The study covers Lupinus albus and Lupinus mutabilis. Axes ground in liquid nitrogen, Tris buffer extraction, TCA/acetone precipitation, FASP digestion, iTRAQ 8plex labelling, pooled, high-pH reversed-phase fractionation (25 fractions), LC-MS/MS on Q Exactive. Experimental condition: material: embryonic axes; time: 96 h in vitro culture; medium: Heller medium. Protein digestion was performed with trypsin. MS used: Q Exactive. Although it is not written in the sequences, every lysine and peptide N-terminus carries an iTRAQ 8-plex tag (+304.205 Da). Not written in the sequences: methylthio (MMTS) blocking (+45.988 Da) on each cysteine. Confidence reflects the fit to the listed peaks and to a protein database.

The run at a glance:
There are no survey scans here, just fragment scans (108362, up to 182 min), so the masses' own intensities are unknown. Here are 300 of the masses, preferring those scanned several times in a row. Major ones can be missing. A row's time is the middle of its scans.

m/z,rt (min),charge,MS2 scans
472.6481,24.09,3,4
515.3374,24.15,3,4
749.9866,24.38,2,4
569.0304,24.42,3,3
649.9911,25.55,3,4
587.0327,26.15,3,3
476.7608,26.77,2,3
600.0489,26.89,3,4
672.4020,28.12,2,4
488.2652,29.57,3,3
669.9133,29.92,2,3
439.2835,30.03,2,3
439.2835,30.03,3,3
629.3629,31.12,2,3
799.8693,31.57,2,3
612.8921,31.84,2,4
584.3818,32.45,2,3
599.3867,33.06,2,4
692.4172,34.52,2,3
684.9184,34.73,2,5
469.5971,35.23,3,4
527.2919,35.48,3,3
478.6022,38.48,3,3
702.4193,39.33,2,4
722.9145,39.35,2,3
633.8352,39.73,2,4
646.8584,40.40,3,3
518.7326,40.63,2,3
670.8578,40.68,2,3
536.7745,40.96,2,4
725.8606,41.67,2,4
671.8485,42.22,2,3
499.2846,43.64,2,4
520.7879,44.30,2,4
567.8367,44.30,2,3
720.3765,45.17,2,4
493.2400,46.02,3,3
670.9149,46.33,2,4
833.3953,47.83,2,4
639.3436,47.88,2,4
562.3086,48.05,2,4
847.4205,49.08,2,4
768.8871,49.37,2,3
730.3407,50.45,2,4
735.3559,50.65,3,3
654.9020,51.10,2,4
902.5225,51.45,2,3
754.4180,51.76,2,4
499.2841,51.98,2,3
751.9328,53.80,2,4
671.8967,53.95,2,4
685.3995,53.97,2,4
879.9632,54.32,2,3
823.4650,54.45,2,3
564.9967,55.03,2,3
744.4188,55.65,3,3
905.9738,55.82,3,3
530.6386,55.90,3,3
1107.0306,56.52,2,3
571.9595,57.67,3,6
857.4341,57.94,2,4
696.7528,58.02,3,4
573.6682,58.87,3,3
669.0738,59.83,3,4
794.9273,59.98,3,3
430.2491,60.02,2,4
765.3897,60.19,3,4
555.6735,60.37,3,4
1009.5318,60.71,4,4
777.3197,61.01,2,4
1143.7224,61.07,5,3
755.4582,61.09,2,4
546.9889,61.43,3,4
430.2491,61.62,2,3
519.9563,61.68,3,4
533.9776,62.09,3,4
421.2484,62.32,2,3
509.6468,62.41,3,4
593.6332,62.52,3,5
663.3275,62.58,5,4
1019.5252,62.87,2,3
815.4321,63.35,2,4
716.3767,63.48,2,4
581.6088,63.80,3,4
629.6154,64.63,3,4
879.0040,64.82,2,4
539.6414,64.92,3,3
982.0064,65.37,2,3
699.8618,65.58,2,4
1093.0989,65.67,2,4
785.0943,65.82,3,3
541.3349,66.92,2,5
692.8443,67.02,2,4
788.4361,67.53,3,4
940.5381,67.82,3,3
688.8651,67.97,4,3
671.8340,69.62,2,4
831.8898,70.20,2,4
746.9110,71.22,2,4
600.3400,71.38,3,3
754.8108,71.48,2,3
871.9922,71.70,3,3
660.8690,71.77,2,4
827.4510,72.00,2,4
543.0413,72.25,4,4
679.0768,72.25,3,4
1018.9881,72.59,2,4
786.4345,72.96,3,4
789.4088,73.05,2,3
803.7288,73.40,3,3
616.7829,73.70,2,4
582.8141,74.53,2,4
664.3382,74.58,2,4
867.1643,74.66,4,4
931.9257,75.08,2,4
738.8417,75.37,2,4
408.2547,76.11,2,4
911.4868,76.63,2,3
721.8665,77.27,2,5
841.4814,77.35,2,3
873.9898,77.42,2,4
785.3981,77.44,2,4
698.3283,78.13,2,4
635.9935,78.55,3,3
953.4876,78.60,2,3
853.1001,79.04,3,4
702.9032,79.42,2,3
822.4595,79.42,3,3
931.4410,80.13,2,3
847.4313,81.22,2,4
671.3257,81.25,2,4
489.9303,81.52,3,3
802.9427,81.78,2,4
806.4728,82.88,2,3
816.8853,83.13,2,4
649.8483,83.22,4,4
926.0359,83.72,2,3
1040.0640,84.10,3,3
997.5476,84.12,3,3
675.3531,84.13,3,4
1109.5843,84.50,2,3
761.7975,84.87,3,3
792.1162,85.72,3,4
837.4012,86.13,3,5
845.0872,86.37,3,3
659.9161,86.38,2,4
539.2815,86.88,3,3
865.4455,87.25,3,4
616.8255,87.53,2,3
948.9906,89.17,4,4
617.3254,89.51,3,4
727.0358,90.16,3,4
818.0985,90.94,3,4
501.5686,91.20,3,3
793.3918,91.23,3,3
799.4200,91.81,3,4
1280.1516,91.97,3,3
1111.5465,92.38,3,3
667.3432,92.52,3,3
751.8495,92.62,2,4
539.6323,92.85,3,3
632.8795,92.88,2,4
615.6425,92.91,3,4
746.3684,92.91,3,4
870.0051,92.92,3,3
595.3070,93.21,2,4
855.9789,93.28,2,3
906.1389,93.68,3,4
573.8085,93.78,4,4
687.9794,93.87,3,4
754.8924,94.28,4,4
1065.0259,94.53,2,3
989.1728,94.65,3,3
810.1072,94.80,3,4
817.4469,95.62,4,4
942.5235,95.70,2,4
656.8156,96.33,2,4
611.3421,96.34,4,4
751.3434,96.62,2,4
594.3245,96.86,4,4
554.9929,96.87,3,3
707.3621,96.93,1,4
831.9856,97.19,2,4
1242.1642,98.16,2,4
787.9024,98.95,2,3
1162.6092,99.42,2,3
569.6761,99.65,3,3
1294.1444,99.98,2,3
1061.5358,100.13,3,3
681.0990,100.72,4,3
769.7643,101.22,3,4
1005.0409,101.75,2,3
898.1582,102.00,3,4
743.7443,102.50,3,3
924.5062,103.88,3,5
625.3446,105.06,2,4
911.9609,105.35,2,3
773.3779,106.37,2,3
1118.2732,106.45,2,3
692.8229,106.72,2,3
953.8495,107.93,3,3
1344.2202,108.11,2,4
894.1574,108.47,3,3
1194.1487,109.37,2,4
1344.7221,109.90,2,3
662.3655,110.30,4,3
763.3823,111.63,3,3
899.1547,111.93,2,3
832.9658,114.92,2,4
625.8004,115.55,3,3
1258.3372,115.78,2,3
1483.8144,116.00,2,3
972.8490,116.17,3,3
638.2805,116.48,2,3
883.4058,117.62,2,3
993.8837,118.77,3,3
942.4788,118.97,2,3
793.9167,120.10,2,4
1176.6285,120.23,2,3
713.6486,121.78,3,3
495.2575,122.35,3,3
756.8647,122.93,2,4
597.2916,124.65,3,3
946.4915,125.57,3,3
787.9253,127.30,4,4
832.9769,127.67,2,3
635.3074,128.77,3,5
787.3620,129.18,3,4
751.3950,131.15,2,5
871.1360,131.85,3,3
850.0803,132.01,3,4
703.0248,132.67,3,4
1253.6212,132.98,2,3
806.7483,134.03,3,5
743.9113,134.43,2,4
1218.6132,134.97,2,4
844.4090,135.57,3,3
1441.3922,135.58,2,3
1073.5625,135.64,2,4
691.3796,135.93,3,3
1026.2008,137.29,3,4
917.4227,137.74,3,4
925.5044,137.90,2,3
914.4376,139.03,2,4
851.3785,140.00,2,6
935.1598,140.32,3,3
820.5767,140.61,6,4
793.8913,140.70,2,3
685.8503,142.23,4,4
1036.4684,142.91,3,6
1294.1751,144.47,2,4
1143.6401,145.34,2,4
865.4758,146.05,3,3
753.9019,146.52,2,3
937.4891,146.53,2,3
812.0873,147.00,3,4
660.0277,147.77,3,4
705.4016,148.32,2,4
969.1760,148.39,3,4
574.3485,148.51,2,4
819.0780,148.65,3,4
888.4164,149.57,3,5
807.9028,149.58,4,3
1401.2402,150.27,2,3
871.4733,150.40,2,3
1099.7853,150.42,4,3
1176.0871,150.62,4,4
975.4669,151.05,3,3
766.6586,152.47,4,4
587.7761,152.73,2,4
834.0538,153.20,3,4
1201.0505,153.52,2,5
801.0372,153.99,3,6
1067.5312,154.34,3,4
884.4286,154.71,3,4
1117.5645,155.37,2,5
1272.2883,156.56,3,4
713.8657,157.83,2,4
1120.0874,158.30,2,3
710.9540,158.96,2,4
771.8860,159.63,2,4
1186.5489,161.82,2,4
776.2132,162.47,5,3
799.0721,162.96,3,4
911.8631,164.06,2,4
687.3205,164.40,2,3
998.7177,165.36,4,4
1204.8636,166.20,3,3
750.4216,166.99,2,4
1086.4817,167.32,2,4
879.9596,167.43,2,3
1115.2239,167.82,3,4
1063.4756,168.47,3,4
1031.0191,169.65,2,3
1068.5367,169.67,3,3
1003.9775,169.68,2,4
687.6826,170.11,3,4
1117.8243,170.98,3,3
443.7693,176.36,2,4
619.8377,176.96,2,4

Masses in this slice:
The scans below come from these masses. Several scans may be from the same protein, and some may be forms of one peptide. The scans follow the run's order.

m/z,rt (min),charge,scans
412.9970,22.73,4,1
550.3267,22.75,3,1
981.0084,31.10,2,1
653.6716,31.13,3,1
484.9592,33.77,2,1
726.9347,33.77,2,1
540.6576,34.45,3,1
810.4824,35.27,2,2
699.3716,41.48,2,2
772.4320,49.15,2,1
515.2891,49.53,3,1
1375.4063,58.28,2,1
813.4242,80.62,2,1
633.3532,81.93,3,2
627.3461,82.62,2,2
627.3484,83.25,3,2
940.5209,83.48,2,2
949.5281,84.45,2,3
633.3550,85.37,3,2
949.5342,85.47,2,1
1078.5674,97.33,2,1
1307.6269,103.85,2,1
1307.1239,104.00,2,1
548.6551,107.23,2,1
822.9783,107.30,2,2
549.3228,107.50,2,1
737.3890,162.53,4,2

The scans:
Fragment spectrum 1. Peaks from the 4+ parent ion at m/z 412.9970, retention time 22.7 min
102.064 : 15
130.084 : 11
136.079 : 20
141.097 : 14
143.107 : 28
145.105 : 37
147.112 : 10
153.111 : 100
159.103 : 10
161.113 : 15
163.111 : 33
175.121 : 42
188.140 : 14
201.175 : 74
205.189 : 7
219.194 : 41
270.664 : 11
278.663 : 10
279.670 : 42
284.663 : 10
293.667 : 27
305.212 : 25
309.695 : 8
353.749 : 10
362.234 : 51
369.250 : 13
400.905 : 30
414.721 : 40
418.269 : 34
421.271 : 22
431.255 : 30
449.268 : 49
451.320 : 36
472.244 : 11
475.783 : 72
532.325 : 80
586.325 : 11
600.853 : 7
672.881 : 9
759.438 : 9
Assigned peaks: 175.121 y1 | 353.749 y3^2 | 418.269 y4^2 | 475.783 y5^2 | 532.325 y6^2 | 600.853 y7^2 | 400.905 y7^3 | 362.234 b1 | 449.268 b2 | 586.325 b3 | 293.667 b3^2 | 472.244 b6^2 | 431.255 b2-H2O | 284.663 b3-H2O^2 | 421.271 a2 | 305.212 whole tag
Match: GSHLDEVKR [almost certain]

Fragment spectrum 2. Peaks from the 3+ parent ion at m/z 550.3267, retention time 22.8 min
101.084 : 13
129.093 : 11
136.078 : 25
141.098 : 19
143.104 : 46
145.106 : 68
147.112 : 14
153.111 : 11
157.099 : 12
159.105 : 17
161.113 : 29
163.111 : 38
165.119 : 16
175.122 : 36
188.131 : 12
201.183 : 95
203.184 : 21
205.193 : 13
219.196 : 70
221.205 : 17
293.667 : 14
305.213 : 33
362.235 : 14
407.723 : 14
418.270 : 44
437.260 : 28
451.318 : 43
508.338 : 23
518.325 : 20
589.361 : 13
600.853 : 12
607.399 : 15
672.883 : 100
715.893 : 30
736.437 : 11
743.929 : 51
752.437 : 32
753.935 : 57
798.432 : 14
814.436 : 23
Same neutral mass as scan 1, in a different charge state and at about the same time. Recurring here: scan 1's b1, b3^2, y1, y4^2 and y7^2.
Assigned peaks: 175.122 y1 | 418.270 y4^2 | 600.853 y7^2 | 362.235 b1 | 293.667 b3^2 | 814.436 b5 | 407.723 b5^2 | 305.213 whole tag
Match: GSHLDEVKR [highly likely]

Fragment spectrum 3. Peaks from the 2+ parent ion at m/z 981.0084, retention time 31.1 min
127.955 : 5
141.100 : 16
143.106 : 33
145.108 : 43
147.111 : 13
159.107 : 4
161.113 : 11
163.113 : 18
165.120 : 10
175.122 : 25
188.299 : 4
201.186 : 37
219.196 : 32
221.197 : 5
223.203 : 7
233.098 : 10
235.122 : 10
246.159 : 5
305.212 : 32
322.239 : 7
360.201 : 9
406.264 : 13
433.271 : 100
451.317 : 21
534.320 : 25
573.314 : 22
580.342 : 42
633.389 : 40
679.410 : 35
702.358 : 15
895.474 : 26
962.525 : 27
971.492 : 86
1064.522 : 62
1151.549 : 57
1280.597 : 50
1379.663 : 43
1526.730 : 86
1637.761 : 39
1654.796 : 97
Assigned peaks: 175.122 y1 | 246.159 y2 | 360.201 y3 | 573.314 y5 | 702.358 y6 | 1064.522 y9 | 1151.549 y10 | 1280.597 y11 | 1379.663 y12 | 1526.730 y13 | 433.271 b1 | 580.342 b2 | 679.410 b3 | 895.474 b5 | 971.492 parent-NH3^2 | 305.212 whole tag
Match: QFVESPHQENVNAR as its M+2 isotope [almost certain]

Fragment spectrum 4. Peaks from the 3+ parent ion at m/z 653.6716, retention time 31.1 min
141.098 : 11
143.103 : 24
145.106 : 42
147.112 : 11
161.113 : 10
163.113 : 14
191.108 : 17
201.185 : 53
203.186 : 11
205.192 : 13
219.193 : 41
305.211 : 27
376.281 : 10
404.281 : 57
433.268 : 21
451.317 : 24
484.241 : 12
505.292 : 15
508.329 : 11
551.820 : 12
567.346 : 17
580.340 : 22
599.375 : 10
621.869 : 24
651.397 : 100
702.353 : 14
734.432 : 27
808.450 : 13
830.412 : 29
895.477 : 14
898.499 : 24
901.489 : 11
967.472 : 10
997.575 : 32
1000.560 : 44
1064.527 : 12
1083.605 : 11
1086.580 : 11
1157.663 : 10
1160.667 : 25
Assigned peaks: 702.353 y6 | 830.412 y7 | 967.472 y8 | 484.241 y8^2 | 1064.527 y9 | 433.268 b1 | 580.340 b2 | 808.450 b4 | 895.477 b5 | 305.211 whole tag
Match: QFVESPHQENVNAR [almost certain]

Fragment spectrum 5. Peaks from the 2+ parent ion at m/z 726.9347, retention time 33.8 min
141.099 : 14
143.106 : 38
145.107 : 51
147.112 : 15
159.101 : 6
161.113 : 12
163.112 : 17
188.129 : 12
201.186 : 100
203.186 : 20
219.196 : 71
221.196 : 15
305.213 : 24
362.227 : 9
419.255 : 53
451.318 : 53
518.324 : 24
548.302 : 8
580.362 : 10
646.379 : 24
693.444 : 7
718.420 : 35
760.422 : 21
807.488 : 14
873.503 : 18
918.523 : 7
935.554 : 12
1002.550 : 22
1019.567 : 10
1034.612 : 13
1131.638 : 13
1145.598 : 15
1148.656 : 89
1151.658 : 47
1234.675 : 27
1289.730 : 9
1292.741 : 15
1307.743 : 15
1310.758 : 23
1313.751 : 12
Assigned peaks: 451.318 y1 | 580.362 y2 | 693.444 y3 | 807.488 y4 | 935.554 y5 | 1034.612 y6 | 419.255 b1 | 518.324 b2 | 646.379 b3 | 760.422 b4 | 873.503 b5 | 1002.550 b6 | 918.523 y5-NH3 | 718.420 parent-NH3^2 | 305.213 whole tag
Match: NVQNLEK [almost certain]

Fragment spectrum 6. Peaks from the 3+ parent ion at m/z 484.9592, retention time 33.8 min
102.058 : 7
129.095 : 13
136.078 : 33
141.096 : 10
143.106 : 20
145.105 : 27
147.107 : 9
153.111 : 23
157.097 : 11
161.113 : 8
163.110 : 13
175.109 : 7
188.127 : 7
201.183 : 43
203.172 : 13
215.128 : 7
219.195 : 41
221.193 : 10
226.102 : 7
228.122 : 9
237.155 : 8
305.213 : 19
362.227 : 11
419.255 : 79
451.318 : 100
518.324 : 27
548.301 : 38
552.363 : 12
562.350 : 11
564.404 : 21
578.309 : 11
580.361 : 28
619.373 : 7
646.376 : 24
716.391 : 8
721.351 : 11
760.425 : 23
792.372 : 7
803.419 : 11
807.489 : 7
The same neutral mass as scan 5, at another charge and at about the same time. The peaks in common include scan 5's b1, b2, b3, b4, y1, y2 and y4.
Assigned peaks: 451.318 y1 | 580.361 y2 | 807.489 y4 | 419.255 b1 | 518.324 b2 | 646.376 b3 | 760.425 b4 | 562.350 y2-H2O | 305.213 whole tag
Match: NVQNLEK [almost certain]

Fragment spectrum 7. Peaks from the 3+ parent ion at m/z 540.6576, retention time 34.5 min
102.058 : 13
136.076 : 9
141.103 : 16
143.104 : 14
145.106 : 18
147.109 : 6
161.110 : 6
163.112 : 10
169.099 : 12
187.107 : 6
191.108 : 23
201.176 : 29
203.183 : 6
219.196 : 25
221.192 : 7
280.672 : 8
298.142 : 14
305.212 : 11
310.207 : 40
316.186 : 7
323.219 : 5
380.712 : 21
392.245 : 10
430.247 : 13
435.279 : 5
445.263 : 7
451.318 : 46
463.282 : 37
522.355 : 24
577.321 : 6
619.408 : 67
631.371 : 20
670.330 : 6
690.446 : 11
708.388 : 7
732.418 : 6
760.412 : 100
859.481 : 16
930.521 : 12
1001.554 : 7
Assigned peaks: 451.318 y1 | 522.355 y2 | 619.408 y3 | 310.207 y3^2 | 690.446 y4 | 392.245 b1 | 463.282 b2 | 631.371 b4 | 760.412 b5 | 859.481 b6 | 930.521 b7 | 1001.554 b8 | 732.418 a5 | 141.103 int. AP-CO | 169.099 int. AP | 298.142 int. PAE | 305.212 whole tag
Match: SAPAEVAAPAK [almost certain]

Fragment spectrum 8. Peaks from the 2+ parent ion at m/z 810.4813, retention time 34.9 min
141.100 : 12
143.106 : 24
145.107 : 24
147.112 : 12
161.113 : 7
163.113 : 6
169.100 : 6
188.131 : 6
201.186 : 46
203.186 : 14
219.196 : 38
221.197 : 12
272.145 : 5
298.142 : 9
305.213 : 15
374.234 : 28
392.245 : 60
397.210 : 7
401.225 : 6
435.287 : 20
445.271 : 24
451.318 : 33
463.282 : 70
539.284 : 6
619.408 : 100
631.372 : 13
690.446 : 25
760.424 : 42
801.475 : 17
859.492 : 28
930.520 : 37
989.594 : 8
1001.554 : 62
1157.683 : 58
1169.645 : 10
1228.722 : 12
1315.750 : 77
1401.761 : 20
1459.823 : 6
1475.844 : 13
The same neutral mass as scan 7, in a different charge state and at about the same time. Shared peaks include that scan's b1, b2, b4, b7, b8, y1, y3 and y4.
Assigned peaks: 451.318 y1 | 619.408 y3 | 690.446 y4 | 989.594 y7 | 1157.683 y9 | 1228.722 y10 | 392.245 b1 | 463.282 b2 | 631.372 b4 | 930.520 b7 | 1001.554 b8 | 1169.645 b10 | 445.271 b2-H2O | 435.287 a2 | 801.475 parent-H2O^2 | 298.142 int. PAE | 397.210 int. PAEV | 539.284 int. PAEVAA | 305.213 whole tag
Match: SAPAEVAAPAK [almost certain]

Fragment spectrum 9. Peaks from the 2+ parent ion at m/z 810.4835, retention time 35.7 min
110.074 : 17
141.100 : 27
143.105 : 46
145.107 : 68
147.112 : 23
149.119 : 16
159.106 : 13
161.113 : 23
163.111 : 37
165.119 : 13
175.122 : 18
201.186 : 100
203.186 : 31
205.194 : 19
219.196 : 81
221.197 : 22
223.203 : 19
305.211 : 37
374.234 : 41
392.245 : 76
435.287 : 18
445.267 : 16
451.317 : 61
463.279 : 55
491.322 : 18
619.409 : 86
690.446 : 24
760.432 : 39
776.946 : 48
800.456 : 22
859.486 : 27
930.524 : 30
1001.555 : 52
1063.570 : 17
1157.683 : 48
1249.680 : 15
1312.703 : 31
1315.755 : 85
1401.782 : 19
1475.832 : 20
The same neutral mass as scan 7, in a different charge state. Recurring here: scan 7's b1, b2, b6, b7, b8, y1, y3 and y4.
Assigned peaks: 451.317 y1 | 619.409 y3 | 690.446 y4 | 1157.683 y9 | 392.245 b1 | 463.279 b2 | 859.486 b6 | 930.524 b7 | 1001.555 b8 | 445.267 b2-H2O | 435.287 a2 | 305.211 whole tag
Match: SAPAEVAAPAK [almost certain]

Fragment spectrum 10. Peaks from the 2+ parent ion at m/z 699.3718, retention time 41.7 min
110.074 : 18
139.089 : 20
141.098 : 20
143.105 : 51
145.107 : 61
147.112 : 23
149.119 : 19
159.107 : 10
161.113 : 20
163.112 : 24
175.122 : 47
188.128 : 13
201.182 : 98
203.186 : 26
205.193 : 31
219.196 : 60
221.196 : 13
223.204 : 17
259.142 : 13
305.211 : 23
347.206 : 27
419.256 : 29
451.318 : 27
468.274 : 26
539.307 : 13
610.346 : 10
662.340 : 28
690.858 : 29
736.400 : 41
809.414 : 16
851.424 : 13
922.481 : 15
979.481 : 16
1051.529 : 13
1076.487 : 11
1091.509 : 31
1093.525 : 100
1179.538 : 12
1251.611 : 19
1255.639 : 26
Assigned peaks: 175.122 y1 | 347.206 y3 | 736.400 y6 | 851.424 y7 | 979.481 y8 | 419.256 b1 | 662.340 b3 | 809.414 b4 | 922.481 b5 | 1051.529 b6 | 259.142 y2-NH3 | 690.858 parent-NH3^2 | 305.211 whole tag
Match: NQDFIEATR [almost certain]

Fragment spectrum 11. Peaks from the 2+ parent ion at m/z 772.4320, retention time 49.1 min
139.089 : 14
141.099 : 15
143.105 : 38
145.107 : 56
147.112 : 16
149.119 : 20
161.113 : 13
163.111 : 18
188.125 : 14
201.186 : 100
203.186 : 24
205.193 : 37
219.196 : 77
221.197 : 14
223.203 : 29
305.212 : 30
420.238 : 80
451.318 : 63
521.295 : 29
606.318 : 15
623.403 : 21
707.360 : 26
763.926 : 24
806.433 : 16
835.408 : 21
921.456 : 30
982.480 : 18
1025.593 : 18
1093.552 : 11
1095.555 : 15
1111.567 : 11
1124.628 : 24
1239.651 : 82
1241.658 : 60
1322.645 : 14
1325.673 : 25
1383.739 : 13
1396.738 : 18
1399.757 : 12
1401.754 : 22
Assigned peaks: 451.318 y1 | 623.403 y3 | 1124.628 y7 | 420.238 b1 | 606.318 b2 | 707.360 b3 | 806.433 b4 | 921.456 b5 | 1093.552 b7 | 763.926 parent-NH3^2 | 305.212 whole tag
Match: DWTVDTAK [almost certain]

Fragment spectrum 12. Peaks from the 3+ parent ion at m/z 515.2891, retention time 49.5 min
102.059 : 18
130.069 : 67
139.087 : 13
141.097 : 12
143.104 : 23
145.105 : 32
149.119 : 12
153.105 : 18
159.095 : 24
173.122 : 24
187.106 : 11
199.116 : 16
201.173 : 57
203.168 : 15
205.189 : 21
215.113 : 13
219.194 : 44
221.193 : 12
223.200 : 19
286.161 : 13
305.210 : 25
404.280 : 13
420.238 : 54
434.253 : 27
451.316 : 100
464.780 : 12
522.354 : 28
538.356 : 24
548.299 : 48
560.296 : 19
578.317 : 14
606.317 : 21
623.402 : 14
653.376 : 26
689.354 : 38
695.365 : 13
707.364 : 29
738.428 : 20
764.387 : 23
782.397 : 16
Same neutral mass as scan 11, at another charge and at about the same time. Shared peaks include that scan's b1, b2, b3, y1 and y3.
Assigned peaks: 451.316 y1 | 522.354 y2 | 623.402 y3 | 738.428 y4 | 420.238 b1 | 606.317 b2 | 707.364 b3 | 689.354 b3-H2O | 578.317 a2 | 305.210 whole tag
Match: DWTVDTAK [almost certain]

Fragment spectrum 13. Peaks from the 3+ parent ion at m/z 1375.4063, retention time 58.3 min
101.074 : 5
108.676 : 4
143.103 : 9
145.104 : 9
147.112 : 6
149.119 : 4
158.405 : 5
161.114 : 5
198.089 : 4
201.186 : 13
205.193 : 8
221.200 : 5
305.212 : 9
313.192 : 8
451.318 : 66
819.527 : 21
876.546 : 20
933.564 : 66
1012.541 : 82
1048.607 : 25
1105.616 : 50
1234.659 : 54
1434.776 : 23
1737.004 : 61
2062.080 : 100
Assigned peaks: -
Match: no confident match

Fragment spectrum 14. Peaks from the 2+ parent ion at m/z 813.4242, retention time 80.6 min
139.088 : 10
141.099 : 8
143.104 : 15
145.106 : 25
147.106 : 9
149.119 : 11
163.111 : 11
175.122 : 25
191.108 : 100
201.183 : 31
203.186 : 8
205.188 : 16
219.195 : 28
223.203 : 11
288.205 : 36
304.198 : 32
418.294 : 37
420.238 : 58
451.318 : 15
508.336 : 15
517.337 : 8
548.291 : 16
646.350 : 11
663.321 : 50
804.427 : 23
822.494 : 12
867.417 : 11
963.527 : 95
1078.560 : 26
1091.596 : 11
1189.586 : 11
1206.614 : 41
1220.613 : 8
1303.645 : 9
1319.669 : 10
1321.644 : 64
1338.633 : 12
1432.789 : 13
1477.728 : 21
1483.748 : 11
Assigned peaks: 175.122 y1 | 288.205 y2 | 646.350 y6 | 963.527 y9 | 1078.560 y10 | 1206.614 y11 | 420.238 b1 | 548.291 b2 | 663.321 b3 | 867.417 b5 | 1338.633 b10 | 1189.586 y11-NH3 | 1321.644 b10-NH3 | 804.427 parent-H2O^2
Match: DQN[Deamidated]GFISAAELR [almost certain]

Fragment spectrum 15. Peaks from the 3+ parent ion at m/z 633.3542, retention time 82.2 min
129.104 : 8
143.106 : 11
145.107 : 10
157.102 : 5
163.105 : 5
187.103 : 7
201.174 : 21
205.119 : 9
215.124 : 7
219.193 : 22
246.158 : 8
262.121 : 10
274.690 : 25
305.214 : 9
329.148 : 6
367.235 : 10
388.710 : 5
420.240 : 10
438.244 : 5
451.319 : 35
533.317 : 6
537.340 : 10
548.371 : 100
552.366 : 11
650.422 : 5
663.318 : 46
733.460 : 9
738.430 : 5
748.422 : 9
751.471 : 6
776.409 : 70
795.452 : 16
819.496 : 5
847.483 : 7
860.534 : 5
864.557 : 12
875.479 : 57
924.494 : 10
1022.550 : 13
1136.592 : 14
Assigned peaks: 451.319 y1 | 548.371 y2 | 274.690 y2^2 | 819.496 y5 | 420.240 b1 | 776.409 b5 | 875.479 b6 | 1022.550 b7 | 1136.592 b9 | 847.483 a6 | 262.121 int. FGG | 329.148 int. GGVD | 305.214 whole tag
Match: N[Deamidated]GGELVFGGVDPK [almost certain]

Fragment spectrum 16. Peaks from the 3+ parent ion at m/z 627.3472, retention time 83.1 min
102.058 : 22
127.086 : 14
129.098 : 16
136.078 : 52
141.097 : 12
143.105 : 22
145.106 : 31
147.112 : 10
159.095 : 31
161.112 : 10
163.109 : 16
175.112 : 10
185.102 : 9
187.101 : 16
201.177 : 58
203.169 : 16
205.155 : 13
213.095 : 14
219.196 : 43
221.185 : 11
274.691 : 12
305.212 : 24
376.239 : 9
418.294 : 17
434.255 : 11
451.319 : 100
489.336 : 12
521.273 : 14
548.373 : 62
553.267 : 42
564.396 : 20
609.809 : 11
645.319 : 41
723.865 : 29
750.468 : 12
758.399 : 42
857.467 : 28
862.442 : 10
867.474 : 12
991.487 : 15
Assigned peaks: 451.319 y1 | 548.373 y2 | 274.691 y2^2 | 645.319 b4 | 758.399 b5 | 857.467 b6 | 305.212 whole tag
Match: N[Ammonia-loss]GGELVFGGVDPK [less likely]

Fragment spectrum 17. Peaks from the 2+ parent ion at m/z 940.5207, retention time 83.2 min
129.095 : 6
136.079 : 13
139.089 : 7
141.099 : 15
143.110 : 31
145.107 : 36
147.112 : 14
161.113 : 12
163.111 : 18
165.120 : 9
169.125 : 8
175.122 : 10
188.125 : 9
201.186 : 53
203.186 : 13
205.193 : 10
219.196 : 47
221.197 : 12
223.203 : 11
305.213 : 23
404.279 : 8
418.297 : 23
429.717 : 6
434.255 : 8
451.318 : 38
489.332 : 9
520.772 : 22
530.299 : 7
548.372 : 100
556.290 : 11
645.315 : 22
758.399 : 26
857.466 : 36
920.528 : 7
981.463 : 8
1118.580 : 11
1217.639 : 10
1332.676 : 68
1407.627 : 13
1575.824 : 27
Compared with scan 15, this peptide measures about 18.01 Da lighter. Recurring here: scan 15's y1 and y2. Moved by the same mass: scan 15's b5 to 758.399, b6 to 857.466, b9 to 1118.580.
Assigned peaks: 451.318 y1 | 548.372 y2 | 645.315 b4 | 758.399 b5 | 857.466 b6 | 1118.580 b9 | 1217.639 b10 | 1332.676 b11 | 305.213 whole tag
Match: N[Ammonia-loss]GGELVFGGVDPK [more likely than not]

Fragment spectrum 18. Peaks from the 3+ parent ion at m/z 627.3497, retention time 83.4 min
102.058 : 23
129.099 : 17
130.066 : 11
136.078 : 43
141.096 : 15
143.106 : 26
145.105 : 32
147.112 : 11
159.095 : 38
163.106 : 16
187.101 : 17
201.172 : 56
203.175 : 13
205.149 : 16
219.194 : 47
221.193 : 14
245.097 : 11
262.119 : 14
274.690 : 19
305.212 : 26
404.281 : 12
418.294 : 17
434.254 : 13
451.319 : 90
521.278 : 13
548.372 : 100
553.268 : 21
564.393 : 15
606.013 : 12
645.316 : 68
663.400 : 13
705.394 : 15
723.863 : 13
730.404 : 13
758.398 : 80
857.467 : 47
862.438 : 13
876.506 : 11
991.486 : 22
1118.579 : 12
Against scan 15, this peptide measures about 18.01 Da lighter. Shared peaks include scan 15's y1, y2 and y2^2. Shifted by that mass: scan 15's b5 to 758.398, b6 to 857.467, b9 to 1118.579.
Assigned peaks: 451.319 y1 | 548.372 y2 | 274.690 y2^2 | 663.400 y3 | 876.506 y6 | 645.316 b4 | 758.398 b5 | 857.467 b6 | 1118.579 b9 | 730.404 a5 | 262.119 int. FGG | 305.212 whole tag
Match: N[Ammonia-loss]GGELVFGGVDPK [more likely than not]

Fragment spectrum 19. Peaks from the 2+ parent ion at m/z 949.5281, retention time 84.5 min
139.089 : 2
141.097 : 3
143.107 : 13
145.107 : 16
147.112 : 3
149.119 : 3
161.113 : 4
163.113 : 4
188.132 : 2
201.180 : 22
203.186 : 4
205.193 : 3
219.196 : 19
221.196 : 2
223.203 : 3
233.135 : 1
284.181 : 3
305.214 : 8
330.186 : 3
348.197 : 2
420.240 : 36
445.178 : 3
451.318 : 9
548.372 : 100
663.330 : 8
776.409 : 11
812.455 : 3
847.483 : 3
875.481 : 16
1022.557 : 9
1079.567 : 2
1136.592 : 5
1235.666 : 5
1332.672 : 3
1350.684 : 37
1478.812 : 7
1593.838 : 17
Same neutral mass as scan 15, in a different charge state, but 2 min later. The peaks in common include that scan's b1, b5, b6, b7, b9, y1 and y2.
Assigned peaks: 451.318 y1 | 548.372 y2 | 1478.812 y12 | 420.240 b1 | 663.330 b4 | 776.409 b5 | 875.481 b6 | 1022.557 b7 | 1079.567 b8 | 1136.592 b9 | 1235.666 b10 | 1350.684 b11 | 1332.672 b11-H2O | 847.483 a6 | 305.214 whole tag
Match: N[Deamidated]GGELVFGGVDPK [almost certain]

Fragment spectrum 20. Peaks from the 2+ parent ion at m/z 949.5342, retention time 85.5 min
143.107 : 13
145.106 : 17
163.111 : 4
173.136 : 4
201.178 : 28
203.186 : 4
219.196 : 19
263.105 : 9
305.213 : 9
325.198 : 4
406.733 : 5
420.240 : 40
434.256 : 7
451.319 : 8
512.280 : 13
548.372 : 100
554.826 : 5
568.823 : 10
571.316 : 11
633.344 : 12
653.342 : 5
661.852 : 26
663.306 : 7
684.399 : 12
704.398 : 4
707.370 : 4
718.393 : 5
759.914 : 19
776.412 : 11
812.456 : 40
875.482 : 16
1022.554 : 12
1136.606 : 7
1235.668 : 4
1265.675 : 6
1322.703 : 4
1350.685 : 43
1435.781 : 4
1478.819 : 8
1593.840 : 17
The same precursor as scan 19. The peaks in common include scan 19's b5, b6, b7, b10, b11, y1, y2 and y12.
Assigned peaks: 451.319 y1 | 548.372 y2 | 1478.819 y12 | 420.240 b1 | 776.412 b5 | 875.482 b6 | 1022.554 b7 | 1235.668 b10 | 1350.685 b11 | 305.213 whole tag
Match: N[Deamidated]GGELVFGGVDPK [almost certain]

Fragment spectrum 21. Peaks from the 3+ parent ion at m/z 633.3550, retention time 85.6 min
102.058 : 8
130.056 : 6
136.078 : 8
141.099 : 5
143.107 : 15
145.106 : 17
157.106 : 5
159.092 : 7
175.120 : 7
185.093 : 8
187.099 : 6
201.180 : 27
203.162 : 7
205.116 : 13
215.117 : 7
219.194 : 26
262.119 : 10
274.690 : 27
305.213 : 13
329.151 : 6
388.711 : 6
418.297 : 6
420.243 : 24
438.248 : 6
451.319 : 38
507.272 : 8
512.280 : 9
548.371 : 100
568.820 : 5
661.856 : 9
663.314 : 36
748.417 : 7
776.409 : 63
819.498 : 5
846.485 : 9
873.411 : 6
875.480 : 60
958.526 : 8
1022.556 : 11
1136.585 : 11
The same neutral mass as scan 19, at another charge. The peaks in common include that scan's b1, b4, b5, b6, b7, b9, y1 and y2.
Assigned peaks: 451.319 y1 | 548.371 y2 | 274.690 y2^2 | 819.498 y5 | 420.243 b1 | 663.314 b4 | 776.409 b5 | 875.480 b6 | 1022.556 b7 | 1136.585 b9 | 748.417 a5 | 262.119 int. FGG | 305.213 whole tag
Match: N[Deamidated]GGELVFGGVDPK [almost certain]

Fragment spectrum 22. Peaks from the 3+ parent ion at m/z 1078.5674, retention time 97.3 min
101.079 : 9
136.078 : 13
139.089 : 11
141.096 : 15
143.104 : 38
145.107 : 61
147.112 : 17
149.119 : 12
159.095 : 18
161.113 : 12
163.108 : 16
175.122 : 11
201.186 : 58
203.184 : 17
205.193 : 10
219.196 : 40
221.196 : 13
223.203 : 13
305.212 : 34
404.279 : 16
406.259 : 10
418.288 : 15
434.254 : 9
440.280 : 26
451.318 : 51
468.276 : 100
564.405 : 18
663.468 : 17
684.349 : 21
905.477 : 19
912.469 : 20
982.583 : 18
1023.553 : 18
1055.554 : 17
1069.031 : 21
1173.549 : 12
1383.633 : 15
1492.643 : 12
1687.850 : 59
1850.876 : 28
Assigned peaks: -
Match: unidentified

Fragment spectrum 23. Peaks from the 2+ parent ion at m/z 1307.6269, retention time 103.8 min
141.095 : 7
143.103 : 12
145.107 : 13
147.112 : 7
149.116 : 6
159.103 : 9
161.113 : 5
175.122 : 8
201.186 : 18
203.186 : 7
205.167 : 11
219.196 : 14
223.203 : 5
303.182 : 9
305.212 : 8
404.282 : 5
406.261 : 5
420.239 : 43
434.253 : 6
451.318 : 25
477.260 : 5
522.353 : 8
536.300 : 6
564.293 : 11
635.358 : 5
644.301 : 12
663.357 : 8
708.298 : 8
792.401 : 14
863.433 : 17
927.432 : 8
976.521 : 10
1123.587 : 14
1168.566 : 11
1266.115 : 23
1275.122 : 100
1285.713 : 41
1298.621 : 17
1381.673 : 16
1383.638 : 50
Assigned peaks: 175.122 y1 | 303.182 y2 | 708.298 y5 | 420.239 b1 | 477.260 b2 | 564.293 b3 | 663.357 b4 | 792.401 b5 | 863.433 b6 | 976.521 b7 | 1123.587 b8 | 1381.673 b11 | 644.301 y5-CH4SO | 536.300 a3 | 1275.122 parent-CH4SO^2 | 1298.621 parent-NH3^2 | 305.212 whole tag
Match: DGSVEALFSGNPNVVDEM[Oxidation]EQR as its M+1 isotope [almost certain]

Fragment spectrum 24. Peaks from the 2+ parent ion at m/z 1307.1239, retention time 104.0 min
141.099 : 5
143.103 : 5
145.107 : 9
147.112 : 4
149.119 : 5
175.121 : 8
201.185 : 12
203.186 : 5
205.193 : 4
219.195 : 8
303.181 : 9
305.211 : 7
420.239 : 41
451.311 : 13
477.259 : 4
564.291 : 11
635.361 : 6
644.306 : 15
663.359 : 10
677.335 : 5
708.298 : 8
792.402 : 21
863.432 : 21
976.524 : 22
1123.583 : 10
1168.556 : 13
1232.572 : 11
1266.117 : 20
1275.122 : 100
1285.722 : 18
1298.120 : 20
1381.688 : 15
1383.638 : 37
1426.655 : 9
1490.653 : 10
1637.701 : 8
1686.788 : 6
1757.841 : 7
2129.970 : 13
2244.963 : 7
Assigned peaks: 175.121 y1 | 303.181 y2 | 708.298 y5 | 1232.572 y10 | 1490.653 y13 | 1637.701 y14 | 420.239 b1 | 477.259 b2 | 564.291 b3 | 663.359 b4 | 792.402 b5 | 863.432 b6 | 976.524 b7 | 1123.583 b8 | 1381.688 b11 | 1168.556 y10-CH4SO | 1426.655 y13-CH4SO | 1757.841 y16-CH4SO | 635.361 a4 | 1275.122 parent-CH4SO^2 | 1298.120 parent-H2O^2 | 305.211 whole tag
Match: DGSVEALFSGNPNVVDEM[Oxidation]EQR [almost certain]

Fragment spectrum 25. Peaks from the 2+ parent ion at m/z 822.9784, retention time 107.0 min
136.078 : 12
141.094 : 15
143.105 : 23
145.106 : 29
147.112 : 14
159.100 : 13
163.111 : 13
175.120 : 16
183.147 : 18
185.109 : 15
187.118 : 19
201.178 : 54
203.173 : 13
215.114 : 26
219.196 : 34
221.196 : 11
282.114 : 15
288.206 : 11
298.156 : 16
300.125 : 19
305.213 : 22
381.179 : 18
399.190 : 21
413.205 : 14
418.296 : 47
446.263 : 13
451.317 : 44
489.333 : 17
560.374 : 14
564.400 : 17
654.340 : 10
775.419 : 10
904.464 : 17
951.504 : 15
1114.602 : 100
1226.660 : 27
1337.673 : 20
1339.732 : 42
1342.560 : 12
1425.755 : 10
Assigned peaks: 451.317 y1 | 564.400 y2 | 1226.660 y8 | 418.296 b1 | 489.333 b2 | 560.374 b3 | 951.504 b6 | 305.213 whole tag
Match: IAAFEDELK as its M+1 isotope [almost certain]

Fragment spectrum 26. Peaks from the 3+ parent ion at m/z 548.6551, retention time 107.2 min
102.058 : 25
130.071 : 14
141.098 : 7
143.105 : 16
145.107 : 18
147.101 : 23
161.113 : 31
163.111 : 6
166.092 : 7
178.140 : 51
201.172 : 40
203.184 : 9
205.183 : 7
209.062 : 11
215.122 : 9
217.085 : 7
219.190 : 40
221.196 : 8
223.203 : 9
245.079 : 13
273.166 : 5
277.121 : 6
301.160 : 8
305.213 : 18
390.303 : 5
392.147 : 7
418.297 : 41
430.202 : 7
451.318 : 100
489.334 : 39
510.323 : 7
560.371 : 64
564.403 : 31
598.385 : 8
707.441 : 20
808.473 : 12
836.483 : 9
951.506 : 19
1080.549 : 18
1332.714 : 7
Assigned peaks: 451.318 y1 | 564.403 y2 | 808.473 y4 | 418.297 b1 | 489.334 b2 | 560.371 b3 | 707.441 b4 | 836.483 b5 | 951.506 b6 | 1080.549 b7 | 390.303 a1 | 245.079 int. ED | 392.147 int. FED | 305.213 whole tag
Match: IAAFEDELK [almost certain]

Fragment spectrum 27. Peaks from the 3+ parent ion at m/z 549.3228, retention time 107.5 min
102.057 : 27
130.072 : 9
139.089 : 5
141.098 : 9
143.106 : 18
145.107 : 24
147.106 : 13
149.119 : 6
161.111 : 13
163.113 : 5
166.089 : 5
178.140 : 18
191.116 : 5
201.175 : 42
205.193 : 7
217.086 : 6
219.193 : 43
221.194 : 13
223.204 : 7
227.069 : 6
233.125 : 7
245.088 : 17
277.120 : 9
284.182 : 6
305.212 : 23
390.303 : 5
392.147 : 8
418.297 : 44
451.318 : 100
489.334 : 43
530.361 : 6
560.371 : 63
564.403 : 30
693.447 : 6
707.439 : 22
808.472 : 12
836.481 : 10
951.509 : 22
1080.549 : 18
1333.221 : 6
Assigned peaks: 451.318 y1 | 564.403 y2 | 693.447 y3 | 808.472 y4 | 418.297 b1 | 489.334 b2 | 560.371 b3 | 707.439 b4 | 836.481 b5 | 951.509 b6 | 1080.549 b7 | 390.303 a1 | 277.120 int. FE | 392.147 int. FED | 305.212 whole tag
Match: IAAFEDELK as its M+2 isotope [almost certain]

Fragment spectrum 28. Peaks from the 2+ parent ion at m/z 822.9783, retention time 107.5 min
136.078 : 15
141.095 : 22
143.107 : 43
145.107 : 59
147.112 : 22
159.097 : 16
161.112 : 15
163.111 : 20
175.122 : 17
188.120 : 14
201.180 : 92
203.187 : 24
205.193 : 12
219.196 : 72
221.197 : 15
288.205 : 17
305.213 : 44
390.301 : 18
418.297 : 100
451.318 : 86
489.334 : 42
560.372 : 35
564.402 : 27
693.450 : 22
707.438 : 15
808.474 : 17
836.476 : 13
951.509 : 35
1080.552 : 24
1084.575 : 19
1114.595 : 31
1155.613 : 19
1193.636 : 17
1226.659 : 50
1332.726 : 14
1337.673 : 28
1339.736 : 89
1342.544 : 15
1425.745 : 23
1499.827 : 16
Assigned peaks: 451.318 y1 | 564.402 y2 | 693.450 y3 | 808.474 y4 | 1084.575 y6 | 1155.613 y7 | 1226.659 y8 | 418.297 b1 | 489.334 b2 | 560.372 b3 | 707.438 b4 | 836.476 b5 | 951.509 b6 | 1080.552 b7 | 1193.636 b8 | 390.301 a1 | 305.213 whole tag
Match: IAAFEDELK as its M+1 isotope [almost certain]

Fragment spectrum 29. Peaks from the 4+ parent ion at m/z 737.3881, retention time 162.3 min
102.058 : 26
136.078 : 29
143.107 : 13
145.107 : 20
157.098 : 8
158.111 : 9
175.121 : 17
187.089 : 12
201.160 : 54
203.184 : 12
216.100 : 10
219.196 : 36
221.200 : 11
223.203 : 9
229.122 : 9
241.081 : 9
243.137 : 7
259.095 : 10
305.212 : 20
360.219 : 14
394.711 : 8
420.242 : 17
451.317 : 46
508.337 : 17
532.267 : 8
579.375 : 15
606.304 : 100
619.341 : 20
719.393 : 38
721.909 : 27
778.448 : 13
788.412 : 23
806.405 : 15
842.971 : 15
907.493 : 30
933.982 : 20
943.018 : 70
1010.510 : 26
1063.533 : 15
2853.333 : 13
Assigned peaks: 175.121 y1 | 619.341 y5 | 1010.510 y8 | 721.909 y9^2 | 778.448 y10^2 | 842.971 y11^2 | 420.242 b1 | 606.304 b3 | 719.393 b4 | 806.405 b5 | 1063.533 b7 | 788.412 b5-H2O | 216.100 int. SQ | 136.078 immonium Y | 305.212 whole tag
Match: DADISQEAQEIKDYITTLER [highly likely]

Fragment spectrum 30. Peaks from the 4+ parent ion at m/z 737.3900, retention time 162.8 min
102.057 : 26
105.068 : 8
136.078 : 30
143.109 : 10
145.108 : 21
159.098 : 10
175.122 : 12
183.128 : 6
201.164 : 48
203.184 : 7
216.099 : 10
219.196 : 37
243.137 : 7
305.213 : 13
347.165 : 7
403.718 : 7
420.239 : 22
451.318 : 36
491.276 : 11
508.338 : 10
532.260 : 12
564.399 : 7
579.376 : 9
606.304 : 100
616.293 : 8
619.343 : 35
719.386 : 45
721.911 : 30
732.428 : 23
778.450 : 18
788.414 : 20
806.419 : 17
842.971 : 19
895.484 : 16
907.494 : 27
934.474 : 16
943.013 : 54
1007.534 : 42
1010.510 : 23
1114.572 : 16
The same precursor as scan 29. Shared peaks include that scan's b4, b5, y1, y5, y8, y9^2, y10^2 and y11^2.
Assigned peaks: 175.122 y1 | 619.343 y5 | 732.428 y6 | 895.484 y7 | 1010.510 y8 | 721.911 y9^2 | 778.450 y10^2 | 842.971 y11^2 | 1114.572 y16^2 | 420.239 b1 | 491.276 b2 | 606.304 b3 | 719.386 b4 | 806.419 b5 | 934.474 b6 | 788.414 b5-H2O | 216.099 int. SQ | 136.078 immonium Y | 305.213 whole tag
Match: DADISQEAQEIKDYITTLER [almost certain]

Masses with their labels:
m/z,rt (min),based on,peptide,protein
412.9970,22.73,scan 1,GSHLDEVKR,Phenylalanine ammonia-lyase (A0A6A4N9I1)
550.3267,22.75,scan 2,GSHLDEVKR,Phenylalanine ammonia-lyase (A0A6A4N9I1)
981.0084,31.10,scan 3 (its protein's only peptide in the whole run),QFVESPHQENVNAR as its M+2 isotope,Putative transcription factor WD40-like family (A0A6A4R7T8) (rests on one peptide)
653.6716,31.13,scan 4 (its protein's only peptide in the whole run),QFVESPHQENVNAR,Putative transcription factor WD40-like family (A0A6A4R7T8) (rests on one peptide)
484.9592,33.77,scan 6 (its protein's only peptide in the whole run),NVQNLEK,Putative ribosomal protein S10 (A0A6A4NMZ6) (rests on one peptide)
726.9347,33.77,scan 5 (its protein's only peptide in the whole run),NVQNLEK,Putative ribosomal protein S10 (A0A6A4NMZ6) (rests on one peptide)
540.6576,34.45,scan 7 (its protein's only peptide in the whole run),SAPAEVAAPAK,Putative translation elongation factor EF1B/ribosomal protein S6 (A0A6A5M4M9) (rests on one peptide)
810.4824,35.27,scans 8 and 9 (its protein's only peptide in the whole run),SAPAEVAAPAK,Putative translation elongation factor EF1B/ribosomal protein S6 (A0A6A5M4M9) (rests on one peptide)
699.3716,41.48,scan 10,NQDFIEATR,Putative phytepsin (A0A6A5MVM9)
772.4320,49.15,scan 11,DWTVDTAK,Acylphosphatase (A0A6A4N3W8)
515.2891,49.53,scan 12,DWTVDTAK,Acylphosphatase (A0A6A4N3W8)
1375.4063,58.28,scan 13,unknown,-
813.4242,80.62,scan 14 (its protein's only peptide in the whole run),DQN[Deamidated]GFISAAELR,Calmodulin-2 (A0A6A4PXJ7) (rests on one peptide)
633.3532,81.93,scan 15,N[Deamidated]GGELVFGGVDPK,Putative phytepsin (A0A6A5MVM9)
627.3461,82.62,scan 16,N[Ammonia-loss]GGELVFGGVDPK (only a guess),"Putative phytepsin (A0A6A5MVM9), if the peptide is right"
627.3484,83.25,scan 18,N[Ammonia-loss]GGELVFGGVDPK (uncertain),"Putative phytepsin (A0A6A5MVM9), if the peptide is right"
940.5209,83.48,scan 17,N[Ammonia-loss]GGELVFGGVDPK (uncertain),"Putative phytepsin (A0A6A5MVM9), if the peptide is right"
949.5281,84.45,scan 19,N[Deamidated]GGELVFGGVDPK,Putative phytepsin (A0A6A5MVM9)
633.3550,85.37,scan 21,N[Deamidated]GGELVFGGVDPK,Putative phytepsin (A0A6A5MVM9)
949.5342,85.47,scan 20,N[Deamidated]GGELVFGGVDPK,Putative phytepsin (A0A6A5MVM9)
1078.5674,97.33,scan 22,unknown,-
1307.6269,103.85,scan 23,DGSVEALFSGNPNVVDEM[Oxidation]EQR as its M+1 isotope,Acylphosphatase (A0A6A4N3W8)
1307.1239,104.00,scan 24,DGSVEALFSGNPNVVDEM[Oxidation]EQR,Acylphosphatase (A0A6A4N3W8)
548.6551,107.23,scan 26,IAAFEDELK,Phenylalanine ammonia-lyase (A0A6A4N9I1)
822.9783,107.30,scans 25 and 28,IAAFEDELK as its M+1 isotope,Phenylalanine ammonia-lyase (A0A6A4N9I1)
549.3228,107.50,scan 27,IAAFEDELK as its M+2 isotope,Phenylalanine ammonia-lyase (A0A6A4N9I1)
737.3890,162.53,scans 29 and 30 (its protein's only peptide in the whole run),DADISQEAQEIKDYITTLER,Major facilitator superfamily (MFS) profile domain-containing protein (A0AAV1XYN2) (rests on one peptide)

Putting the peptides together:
- Scans 1, 2, 25, 26, 27 and 28: 2 peptides of Phenylalanine ammonia-lyase (Lalb_Chr25g0289081, A0A6A4N9I1, Lupinus albus). These scans cover residues 48-56 and 629-637 of its 726 residues.
- Scans 10, 15, 19, 20 and 21: 2 peptides of Putative phytepsin (Lalb_Chr02g0147541, A0A6A5MVM9, Lupinus albus). These scans cover residues 170-178 and 235-247 of its 509 residues. Scans 16, 17 and 18 may belong here too.
- Scans 11, 12, 23 and 24: 2 peptides of Acylphosphatase (Lalb_Chr24g0398871, A0A6A4N3W8, Lupinus albus). These scans cover residues 29-36 and 49-69 of its 101 residues.